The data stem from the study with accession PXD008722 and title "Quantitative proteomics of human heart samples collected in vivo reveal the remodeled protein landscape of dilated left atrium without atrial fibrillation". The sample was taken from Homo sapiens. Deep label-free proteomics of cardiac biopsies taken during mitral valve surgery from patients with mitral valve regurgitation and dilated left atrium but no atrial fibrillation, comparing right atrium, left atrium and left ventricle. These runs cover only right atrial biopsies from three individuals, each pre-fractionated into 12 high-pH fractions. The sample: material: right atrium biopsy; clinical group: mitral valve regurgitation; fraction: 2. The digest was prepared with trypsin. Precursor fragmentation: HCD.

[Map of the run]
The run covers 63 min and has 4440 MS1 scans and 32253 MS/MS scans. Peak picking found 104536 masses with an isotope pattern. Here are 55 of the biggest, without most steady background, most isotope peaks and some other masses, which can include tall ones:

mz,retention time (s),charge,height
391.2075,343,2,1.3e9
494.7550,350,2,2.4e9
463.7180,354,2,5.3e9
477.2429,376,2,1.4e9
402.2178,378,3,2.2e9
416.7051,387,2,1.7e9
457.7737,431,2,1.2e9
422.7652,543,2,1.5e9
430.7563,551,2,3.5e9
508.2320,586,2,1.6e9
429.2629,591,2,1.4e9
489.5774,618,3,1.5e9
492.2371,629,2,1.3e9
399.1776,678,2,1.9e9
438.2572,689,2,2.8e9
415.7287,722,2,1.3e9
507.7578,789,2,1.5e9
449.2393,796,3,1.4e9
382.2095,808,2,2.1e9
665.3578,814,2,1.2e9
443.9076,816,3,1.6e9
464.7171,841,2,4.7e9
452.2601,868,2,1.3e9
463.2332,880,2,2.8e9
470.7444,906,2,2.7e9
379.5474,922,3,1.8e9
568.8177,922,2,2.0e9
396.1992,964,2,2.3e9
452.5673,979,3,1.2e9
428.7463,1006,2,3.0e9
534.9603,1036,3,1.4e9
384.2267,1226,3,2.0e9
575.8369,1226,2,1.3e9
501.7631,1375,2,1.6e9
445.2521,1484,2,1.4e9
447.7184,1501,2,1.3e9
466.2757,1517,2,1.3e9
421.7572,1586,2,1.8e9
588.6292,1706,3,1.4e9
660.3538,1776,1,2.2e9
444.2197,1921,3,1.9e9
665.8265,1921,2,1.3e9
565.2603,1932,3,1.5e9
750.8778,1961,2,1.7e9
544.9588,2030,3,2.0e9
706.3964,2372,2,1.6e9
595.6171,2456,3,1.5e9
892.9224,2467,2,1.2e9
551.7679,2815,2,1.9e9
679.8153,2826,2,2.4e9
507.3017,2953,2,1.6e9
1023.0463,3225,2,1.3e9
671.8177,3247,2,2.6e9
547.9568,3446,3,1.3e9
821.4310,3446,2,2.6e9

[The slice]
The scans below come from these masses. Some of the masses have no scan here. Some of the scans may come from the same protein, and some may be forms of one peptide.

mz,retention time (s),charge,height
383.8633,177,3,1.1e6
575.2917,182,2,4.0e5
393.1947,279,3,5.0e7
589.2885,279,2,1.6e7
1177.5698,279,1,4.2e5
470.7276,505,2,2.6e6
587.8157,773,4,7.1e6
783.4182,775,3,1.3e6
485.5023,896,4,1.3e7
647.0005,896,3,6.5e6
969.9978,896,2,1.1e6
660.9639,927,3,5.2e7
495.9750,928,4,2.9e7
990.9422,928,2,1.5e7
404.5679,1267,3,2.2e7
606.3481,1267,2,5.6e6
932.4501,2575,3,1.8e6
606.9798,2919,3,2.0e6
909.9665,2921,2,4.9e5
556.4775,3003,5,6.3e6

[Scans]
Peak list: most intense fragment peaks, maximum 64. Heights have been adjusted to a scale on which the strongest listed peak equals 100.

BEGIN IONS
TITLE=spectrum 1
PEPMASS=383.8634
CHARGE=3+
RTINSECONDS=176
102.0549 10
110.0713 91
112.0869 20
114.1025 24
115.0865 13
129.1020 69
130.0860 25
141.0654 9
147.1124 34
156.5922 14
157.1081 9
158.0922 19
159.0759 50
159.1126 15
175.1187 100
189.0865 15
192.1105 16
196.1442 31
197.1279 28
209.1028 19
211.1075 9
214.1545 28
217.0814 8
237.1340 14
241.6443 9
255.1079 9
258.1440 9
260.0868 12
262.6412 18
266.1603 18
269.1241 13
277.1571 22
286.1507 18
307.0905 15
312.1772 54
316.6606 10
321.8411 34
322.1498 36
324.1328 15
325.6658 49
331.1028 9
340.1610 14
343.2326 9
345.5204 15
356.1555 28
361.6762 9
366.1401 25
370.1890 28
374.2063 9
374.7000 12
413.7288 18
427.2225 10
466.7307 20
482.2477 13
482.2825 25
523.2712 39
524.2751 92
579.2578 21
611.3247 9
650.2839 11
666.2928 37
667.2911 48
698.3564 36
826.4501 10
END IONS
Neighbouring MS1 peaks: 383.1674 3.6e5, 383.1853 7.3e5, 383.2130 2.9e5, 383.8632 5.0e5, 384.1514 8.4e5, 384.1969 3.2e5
Match: DAHKSEVAHR - almost certain
Source protein: Albumin (ALB, P02768)
Peak annotations: imm. E (102.0549), imm. H (110.0713), imm. R-NH3 (112.0869), y2++ (156.5922), y1-H2O (157.1081), y1-NH3 (158.0922), a2 (159.0759), y1 (175.1187), y3++ (192.1105), y4++ (241.6443), y2 (312.1772), y8+++ (321.8411), b3 (324.1328), y9+++ (345.5204), y7++ (413.7288), y4 (482.2825), y5 (611.3247), b6-H2O (650.2839), y6 (698.3564), y7 (826.4501)

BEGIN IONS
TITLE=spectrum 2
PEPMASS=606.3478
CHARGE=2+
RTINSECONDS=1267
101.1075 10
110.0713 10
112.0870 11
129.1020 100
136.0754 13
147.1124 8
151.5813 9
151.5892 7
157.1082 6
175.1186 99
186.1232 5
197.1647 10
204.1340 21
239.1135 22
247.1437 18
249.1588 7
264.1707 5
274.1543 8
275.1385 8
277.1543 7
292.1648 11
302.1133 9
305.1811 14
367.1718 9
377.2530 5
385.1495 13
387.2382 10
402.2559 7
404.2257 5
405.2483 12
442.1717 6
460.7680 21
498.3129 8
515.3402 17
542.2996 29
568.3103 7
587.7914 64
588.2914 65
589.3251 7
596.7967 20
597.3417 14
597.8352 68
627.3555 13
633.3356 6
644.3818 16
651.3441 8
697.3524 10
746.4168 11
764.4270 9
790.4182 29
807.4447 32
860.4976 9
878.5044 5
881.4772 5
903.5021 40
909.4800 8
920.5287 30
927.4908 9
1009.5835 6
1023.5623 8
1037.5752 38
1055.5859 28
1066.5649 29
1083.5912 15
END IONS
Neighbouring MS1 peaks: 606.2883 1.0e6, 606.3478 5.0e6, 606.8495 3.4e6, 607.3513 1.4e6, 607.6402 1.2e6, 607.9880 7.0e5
Match: KYLYEIARR - almost certain
Source protein: Albumin (ALB, P02768)
Peak annotations: a1 (101.1075), imm. R-NH3 (112.0870), imm. Y (136.0754), y1-H2O (157.1082), y1 (175.1186), int YL-CO (249.1588), a2 (264.1707), b2-H2O (274.1543), b2-NH3 (275.1385), int YL (277.1543), b2 (292.1648), a3 (377.2530), b3-H2O (387.2382), y3 (402.2559), y6++ (404.2257), b3 (405.2483), y7++ (460.7680), y4-NH3 (498.3129), y4 (515.3402), y8++ (542.2996), b4 (568.3103), p-H2O++ (597.3417), p-NH3++ (597.8352), y5-NH3 (627.3555), y5 (644.3818), b5 (697.3524), y6-NH3 (790.4182), y6 (807.4447), b7 (881.4772), y7-NH3 (903.5021), y7 (920.5287), a8 (1009.5835), b8 (1037.5752), y8-NH3 (1066.5649), y8 (1083.5912)

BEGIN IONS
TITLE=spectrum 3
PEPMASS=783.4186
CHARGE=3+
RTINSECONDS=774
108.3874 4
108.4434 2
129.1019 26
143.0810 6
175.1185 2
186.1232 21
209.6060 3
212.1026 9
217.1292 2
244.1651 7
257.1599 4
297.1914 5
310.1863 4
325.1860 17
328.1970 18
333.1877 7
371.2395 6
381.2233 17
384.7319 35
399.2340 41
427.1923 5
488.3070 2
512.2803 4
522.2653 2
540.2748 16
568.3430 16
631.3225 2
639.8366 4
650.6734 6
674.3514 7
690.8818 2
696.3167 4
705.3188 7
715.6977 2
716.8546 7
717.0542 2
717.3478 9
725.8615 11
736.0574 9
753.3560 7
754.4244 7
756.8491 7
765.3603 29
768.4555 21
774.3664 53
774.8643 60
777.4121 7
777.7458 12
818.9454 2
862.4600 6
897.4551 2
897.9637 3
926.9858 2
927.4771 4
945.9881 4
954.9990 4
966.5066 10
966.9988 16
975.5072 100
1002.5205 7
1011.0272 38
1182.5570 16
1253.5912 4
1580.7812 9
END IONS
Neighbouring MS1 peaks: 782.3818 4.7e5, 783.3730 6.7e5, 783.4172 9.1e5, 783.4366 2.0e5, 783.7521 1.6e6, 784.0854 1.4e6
Match: AAGKAPESEKPAQSLDPSRRPR - highly likely
Source protein: Protein phosphatase 1 regulatory subunit 12C (PPP1R12C, Q9BZL4)
Peak annotations: b2 (143.0810), y1 (175.1185), int GK (186.1232), int AGK (257.1599), int KAP (297.1914), b4-H2O (310.1863), b4 (328.1970), a5 (371.2395), b5-H2O (381.2233), y6++ (384.7319), b5 (399.2340), y19+++ (717.0542), y20+++ (736.0574), y13++ (754.4244), y6 (768.4555), p-H2O+++ (777.4121), p-NH3+++ (777.7458), y14++ (818.9454), y15++ (862.4600), y16++ (926.9858), y17-H2O++ (966.5066), y17-NH3++ (966.9988), y17++ (975.5072), y18-NH3++ (1002.5205), y18++ (1011.0272), b16 (1580.7812)

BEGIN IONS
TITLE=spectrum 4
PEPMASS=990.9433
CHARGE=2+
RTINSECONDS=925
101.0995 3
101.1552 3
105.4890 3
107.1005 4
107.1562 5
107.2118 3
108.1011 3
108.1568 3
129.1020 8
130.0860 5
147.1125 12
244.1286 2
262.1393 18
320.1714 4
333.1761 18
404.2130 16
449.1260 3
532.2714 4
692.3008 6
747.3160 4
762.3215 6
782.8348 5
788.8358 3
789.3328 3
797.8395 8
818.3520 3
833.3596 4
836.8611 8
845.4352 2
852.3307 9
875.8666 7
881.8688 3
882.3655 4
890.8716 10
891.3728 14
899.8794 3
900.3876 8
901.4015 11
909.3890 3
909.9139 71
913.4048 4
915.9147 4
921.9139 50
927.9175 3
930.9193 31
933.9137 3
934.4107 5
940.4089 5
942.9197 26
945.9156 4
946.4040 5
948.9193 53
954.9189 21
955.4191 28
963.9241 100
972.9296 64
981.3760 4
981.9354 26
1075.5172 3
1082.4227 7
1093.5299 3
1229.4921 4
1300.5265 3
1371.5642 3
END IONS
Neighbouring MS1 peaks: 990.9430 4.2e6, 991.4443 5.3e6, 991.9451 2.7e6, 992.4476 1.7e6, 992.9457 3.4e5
Match: RYK(+162.05)AAFTEC(+57.02)C(+57.02)QAADK - highly likely
Source protein: Albumin (ALB, P02768)
Peak annotations: y1-H2O (129.1020), y1-NH3 (130.0860), y1 (147.1125), y2-H2O (244.1286), y2 (262.1393), b2 (320.1714), y3 (333.1761), y4 (404.2130), y5 (532.2714), y6 (692.3008), b11++ (789.3328), y7 (852.3307), y8 (981.3760), p-H2O++ (981.9354), y9 (1082.4227), y10 (1229.4921), y11 (1300.5265), y12 (1371.5642)

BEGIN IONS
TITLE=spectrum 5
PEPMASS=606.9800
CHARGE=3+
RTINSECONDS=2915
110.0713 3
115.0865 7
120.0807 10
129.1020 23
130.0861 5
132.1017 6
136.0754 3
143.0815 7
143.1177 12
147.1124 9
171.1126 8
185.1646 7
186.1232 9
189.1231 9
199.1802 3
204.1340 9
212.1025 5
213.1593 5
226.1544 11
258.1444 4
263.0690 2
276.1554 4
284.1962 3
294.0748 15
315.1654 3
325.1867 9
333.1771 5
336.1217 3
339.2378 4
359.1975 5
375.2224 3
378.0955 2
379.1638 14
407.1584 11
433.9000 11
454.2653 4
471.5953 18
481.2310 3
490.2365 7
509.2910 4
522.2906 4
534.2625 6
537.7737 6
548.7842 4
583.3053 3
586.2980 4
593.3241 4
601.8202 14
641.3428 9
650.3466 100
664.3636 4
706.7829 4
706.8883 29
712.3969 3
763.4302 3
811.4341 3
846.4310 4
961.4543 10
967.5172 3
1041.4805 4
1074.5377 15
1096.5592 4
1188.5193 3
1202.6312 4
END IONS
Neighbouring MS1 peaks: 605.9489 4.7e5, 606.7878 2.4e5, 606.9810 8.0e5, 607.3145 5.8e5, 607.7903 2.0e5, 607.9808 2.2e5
Match: AAC(+47.98)LLPKLDELRDEGK - highly likely
Source protein: Albumin (ALB, P02768)
Peak annotations: a2 (115.0865), y1-H2O (129.1020), y1-NH3 (130.0861), b2 (143.0815), y1 (147.1124), y2-H2O (186.1232), y2 (204.1340), int PK (226.1544), b3 (294.0748), y3-H2O (315.1654), y3 (333.1771), int AC(+47.98)L (336.1217), int LPK (339.2378), y6++ (359.1975), a4 (379.1638), b4 (407.1584), int PKLD (454.2653), y8++ (481.2310), y13+++ (509.2910), y9++ (537.7737), int PKLDE (583.3053), y5-H2O (586.2980), y10++ (601.8202), y11-H2O++ (641.3428), y11++ (650.3466), y12++ (706.8883), y13++ (763.4302), y7 (846.4310), y8 (961.4543), y9 (1074.5377), y10 (1202.6312)

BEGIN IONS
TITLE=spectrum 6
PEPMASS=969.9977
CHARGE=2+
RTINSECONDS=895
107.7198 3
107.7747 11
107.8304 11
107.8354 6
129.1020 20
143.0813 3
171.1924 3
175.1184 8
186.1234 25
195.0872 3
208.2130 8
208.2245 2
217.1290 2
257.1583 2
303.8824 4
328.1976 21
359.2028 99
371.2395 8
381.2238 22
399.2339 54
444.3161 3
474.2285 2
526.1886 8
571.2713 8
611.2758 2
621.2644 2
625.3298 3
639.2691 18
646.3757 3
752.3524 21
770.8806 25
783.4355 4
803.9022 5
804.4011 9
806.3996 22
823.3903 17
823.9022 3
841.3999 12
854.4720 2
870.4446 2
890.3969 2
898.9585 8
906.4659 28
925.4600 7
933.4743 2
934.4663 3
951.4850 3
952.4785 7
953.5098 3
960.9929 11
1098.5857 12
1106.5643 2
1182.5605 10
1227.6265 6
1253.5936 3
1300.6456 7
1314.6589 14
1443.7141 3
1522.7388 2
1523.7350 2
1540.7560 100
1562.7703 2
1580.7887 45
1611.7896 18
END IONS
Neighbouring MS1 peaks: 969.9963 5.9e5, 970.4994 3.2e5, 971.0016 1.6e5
Relative to scan 3, the neutral mass is about 409.25 Da lighter. Shared peaks include scan 3's b2, b4, b5, b16 and y1. Shifted by that mass, divided by the ion's charge: scan 3's y6 to 359.2028 (y3 here), y17++ to 770.8806 (y14++ here), y18++ to 806.3996 (y15++ here).
Match: AAGKAPESEKPAQSLDPSR - almost certain
Source protein: Protein phosphatase 1 regulatory subunit 12C (PPP1R12C, Q9BZL4)
Peak annotations: b2 (143.0813), y1 (175.1184), int GK (186.1234), int AGK (257.1583), b4 (328.1976), y3 (359.2028), a5 (371.2395), b5-H2O (381.2238), b5 (399.2339), y4 (474.2285), int PESEK (571.2713), b7 (625.3298), y14++ (770.8806), y15++ (806.3996), b9-H2O (823.3903), b9 (841.3999), y16++ (870.4446), y17++ (898.9585), b10-H2O (951.4850), b10-NH3 (952.4785), p-H2O++ (960.9929), y10 (1098.5857), y11 (1227.6265), y12 (1314.6589), y13 (1443.7141), y14-H2O (1522.7388), y14-NH3 (1523.7350), y14 (1540.7560), b16-H2O (1562.7703), b16 (1580.7887), y15 (1611.7896)

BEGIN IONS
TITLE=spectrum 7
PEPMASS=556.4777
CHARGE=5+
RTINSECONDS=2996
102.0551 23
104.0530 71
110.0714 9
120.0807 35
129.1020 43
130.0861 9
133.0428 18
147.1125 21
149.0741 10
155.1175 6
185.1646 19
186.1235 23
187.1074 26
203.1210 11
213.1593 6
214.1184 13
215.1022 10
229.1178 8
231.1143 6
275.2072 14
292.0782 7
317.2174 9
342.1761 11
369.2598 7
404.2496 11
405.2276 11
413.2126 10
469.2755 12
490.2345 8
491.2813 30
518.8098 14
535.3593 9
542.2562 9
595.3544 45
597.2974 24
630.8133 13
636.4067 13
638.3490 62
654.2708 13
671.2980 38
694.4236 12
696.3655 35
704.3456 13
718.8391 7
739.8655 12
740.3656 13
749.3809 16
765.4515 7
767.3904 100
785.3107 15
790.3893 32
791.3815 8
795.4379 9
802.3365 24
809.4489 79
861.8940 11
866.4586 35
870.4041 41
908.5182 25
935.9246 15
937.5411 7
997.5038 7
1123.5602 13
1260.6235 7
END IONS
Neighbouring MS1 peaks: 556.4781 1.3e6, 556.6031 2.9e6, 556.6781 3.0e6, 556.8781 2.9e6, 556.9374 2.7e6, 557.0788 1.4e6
Match: LVRPEVDVMC(+57.02)TAFHDNEETFLKK - almost certain
Source protein: Albumin (ALB, P02768)
Peak annotations: imm. E (102.0551), imm. M (104.0530), imm. H (110.0714), imm. F (120.0807), y1-H2O (129.1020), y1-NH3 (130.0861), imm. C(cam) (133.0428), y1 (147.1125), a2 (185.1646), int VD-CO (187.1074), int VM-CO (203.1210), b2 (213.1593), int VD (215.1022), int EV (229.1178), int VM (231.1143), y2 (275.2072), int MC(+57.02) (292.0782), b3 (369.2598), b7++ (405.2276), y4 (535.3593), b5 (595.3544), y10++ (630.8133), y5 (636.4067), b6 (694.4236), y11++ (704.3456), y12++ (739.8655), y12++ 13C (740.3656), y6 (765.4515), y13++ (790.3893), b7 (809.4489), y14-NH3++ (861.8940), y14++ (870.4041), b8 (908.5182), y15++ (935.9246), y9 (1123.5602), y10 (1260.6235)
Looks chimeric with: NVQAEEMVEFSSGLK, 3+, precursor 556.60. Ions: b2 (214.1184), y3 (317.2174), b3 (342.1761), y4 (404.2496), b4 (413.2126), y5 (491.2813), b5 (542.2562), y6 (638.3490), b6 (671.2980), y7 (767.3904), b7 (802.3365), y8 (866.4586), y9 (997.5038)

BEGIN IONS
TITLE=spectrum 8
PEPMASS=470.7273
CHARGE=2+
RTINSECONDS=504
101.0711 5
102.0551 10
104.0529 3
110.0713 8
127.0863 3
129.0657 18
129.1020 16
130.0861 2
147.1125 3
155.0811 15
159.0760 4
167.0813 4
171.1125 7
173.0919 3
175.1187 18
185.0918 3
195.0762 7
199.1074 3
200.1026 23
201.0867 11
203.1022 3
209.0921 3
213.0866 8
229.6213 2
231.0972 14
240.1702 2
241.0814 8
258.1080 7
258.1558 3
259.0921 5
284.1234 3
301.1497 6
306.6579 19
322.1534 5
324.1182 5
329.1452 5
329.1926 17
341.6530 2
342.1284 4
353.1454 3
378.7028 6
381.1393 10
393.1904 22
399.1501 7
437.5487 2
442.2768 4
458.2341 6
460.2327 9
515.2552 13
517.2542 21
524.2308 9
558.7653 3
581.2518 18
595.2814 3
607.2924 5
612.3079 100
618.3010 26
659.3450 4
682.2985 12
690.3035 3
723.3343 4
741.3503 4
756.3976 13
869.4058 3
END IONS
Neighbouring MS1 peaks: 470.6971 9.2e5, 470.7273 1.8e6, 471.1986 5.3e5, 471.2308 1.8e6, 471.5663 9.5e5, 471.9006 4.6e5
Match: AGAEPGPGER - almost certain
Source protein: Protein phosphatase 1 regulatory subunit 12C (PPP1R12C, Q9BZL4)
Peak annotations: a2 (101.0711), imm. E (102.0551), b2 (129.0657), y1 (175.1187), b3 (200.1026), int GAE (258.1080), int EPG (284.1234), a4 (301.1497), y6++ (306.6579), b4 (329.1452), y4 (458.2341), y5 (515.2552), y6-NH3 (595.2814), y6 (612.3079), y7-H2O (723.3343), y7 (741.3503), y9 (869.4058)
Looks chimeric with: EETGMAM(+15.99)R, 2+, precursor 470.70. Ions: b2 (259.0921), y2 (322.1534), y3 (393.1904), y4 (524.2308), y5 (581.2518), y6 (682.2985)

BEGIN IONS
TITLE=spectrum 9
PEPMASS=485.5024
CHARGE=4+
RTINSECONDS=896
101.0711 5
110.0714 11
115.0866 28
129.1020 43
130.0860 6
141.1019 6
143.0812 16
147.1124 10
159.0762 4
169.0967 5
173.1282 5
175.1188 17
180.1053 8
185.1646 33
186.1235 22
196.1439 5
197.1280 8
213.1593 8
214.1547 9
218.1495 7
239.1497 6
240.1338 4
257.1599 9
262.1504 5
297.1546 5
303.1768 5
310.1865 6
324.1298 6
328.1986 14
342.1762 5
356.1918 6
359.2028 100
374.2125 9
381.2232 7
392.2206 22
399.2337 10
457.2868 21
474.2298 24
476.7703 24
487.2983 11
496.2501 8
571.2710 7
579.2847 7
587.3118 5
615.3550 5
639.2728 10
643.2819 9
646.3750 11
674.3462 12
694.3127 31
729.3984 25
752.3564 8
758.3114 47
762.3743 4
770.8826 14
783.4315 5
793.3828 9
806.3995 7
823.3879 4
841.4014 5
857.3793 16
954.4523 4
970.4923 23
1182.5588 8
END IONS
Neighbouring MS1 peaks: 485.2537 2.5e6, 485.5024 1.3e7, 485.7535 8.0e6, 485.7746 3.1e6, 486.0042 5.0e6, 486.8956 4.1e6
The same neutral mass as scan 6, at another charge and at about the same time. Shared peaks include scan 6's b4, b5, b9, y1, y3, y4, y14++ and y15++.
Match: AAGKAPESEKPAQSLDPSR - almost certain
Source protein: Protein phosphatase 1 regulatory subunit 12C (PPP1R12C, Q9BZL4)
Peak annotations: imm. Q (101.0711), a2 (115.0866), b2 (143.0812), y1 (175.1188), y3++ (180.1053), b6-NH3++ (240.1338), int AGK (257.1599), y2 (262.1504), int PAQ (297.1546), b4-H2O (310.1865), b4 (328.1986), y3-NH3 (342.1762), b11+++ (356.1918), y3 (359.2028), b5-H2O (381.2232), b5 (399.2337), y4 (474.2298), int PESEK (571.2710), y5 (587.3118), y6 (674.3462), y14-NH3++ (762.3743), y14++ (770.8826), y15++ (806.3995), b9-H2O (823.3879), b9 (841.4014), y9 (970.4923)

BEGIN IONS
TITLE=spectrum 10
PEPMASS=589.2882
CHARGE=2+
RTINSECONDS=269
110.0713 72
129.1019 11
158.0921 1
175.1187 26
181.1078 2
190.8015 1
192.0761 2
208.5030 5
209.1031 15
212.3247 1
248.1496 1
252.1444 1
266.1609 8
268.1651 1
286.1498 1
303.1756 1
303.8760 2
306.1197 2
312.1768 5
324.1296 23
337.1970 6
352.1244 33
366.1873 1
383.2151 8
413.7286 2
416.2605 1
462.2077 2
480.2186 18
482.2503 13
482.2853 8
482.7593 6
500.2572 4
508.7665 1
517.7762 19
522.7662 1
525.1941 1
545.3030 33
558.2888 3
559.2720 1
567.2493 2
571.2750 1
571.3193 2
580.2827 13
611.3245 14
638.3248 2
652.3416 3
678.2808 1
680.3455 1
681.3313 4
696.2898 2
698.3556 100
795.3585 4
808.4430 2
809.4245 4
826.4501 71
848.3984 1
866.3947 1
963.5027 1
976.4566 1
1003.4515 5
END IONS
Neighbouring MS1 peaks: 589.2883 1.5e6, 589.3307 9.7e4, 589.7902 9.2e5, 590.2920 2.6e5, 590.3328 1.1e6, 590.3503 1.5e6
Compared with scan 1, this peptide measures about 27.99 Da heavier. The peaks in common include that scan's y1, y2, y4, y5, y6, y7 and y7++. Moved by the same mass: that scan's b3 to 352.1244.
Match: (+27.99)-DAHKSEVAHR - highly likely
Source protein: Albumin (ALB, P02768)
Peak annotations: imm. H (110.0713), y1-NH3 (158.0921), y1 (175.1187), int AH-CO (181.1078), int AH (209.1031), int HK (266.1609), y2 (312.1768), a3 (324.1296), int AHK (337.1970), b3 (352.1244), y3-NH3 (366.1873), y3 (383.2151), y7++ (413.7286), b4-H2O (462.2077), b4 (480.2186), y4 (482.2853), y9-H2O++ (508.7665), y9++ (517.7762), b5 (567.2493), p-H2O++ (580.2827), y5 (611.3245), b6-H2O (678.2808), y6-H2O (680.3455), y6-NH3 (681.3313), b6 (696.2898), y6 (698.3556), b7 (795.3585), y7-H2O (808.4430), y7-NH3 (809.4245), y7 (826.4501), b8 (866.3947), y8 (963.5027), b9 (1003.4515)

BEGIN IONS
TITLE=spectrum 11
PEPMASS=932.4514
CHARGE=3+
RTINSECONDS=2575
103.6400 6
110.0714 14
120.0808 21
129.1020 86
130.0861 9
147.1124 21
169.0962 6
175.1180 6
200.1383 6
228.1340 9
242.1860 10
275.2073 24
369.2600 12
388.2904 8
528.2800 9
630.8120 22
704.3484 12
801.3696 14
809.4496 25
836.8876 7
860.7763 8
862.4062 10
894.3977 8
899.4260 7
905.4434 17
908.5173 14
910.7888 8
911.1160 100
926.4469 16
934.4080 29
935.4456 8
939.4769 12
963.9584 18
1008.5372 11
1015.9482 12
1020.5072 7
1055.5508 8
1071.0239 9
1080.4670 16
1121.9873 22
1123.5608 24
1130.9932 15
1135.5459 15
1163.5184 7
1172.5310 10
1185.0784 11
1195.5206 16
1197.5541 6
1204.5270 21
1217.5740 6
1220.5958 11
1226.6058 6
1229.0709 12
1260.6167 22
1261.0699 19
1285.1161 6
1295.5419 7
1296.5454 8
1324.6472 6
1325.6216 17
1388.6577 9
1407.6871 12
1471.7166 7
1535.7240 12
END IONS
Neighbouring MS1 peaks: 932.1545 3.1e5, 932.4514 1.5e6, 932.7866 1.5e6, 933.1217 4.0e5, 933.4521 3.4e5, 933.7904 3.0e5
Match: unidentified

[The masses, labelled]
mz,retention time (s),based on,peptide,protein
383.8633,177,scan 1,DAHKSEVAHR,ALB
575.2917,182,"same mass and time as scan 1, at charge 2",DAHKSEVAHR,ALB
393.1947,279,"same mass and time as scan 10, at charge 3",(+27.99)-DAHKSEVAHR,ALB
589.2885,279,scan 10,(+27.99)-DAHKSEVAHR,ALB
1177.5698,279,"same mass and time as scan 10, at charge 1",(+27.99)-DAHKSEVAHR,ALB
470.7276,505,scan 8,AGAEPGPGER,PPP1R12C
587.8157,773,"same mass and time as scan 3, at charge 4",AAGKAPESEKPAQSLDPSRRPR,PPP1R12C
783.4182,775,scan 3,AAGKAPESEKPAQSLDPSRRPR,PPP1R12C
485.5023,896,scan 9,AAGKAPESEKPAQSLDPSR,PPP1R12C
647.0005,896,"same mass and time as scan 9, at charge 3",AAGKAPESEKPAQSLDPSR,PPP1R12C
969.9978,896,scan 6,AAGKAPESEKPAQSLDPSR,PPP1R12C
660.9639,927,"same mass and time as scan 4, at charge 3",RYK(+162.05)AAFTEC(+57.02)C(+57.02)QAADK,ALB
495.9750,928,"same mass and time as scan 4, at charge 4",RYK(+162.05)AAFTEC(+57.02)C(+57.02)QAADK,ALB
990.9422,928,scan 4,RYK(+162.05)AAFTEC(+57.02)C(+57.02)QAADK,ALB
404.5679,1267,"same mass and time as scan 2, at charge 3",KYLYEIARR,ALB
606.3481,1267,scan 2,KYLYEIARR,ALB
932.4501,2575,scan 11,no label,-
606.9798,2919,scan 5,AAC(+47.98)LLPKLDELRDEGK,ALB
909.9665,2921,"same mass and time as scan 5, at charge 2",AAC(+47.98)LLPKLDELRDEGK,ALB
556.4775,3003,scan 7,LVRPEVDVMC(+57.02)TAFHDNEETFLKK,ALB

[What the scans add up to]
- Scans 1, 2, 4, 5, 7 and 10: 5 peptides of Albumin (ALB, P02768). These scans cover residues 25-34, 139-169 and 184-214 of its 609 residues.
- Scans 3, 6, 8 and 9: 3 peptides of Protein phosphatase 1 regulatory subunit 12C (PPP1R12C, Q9BZL4). These scans cover residues 33-42 and 574-595 of its 782 residues.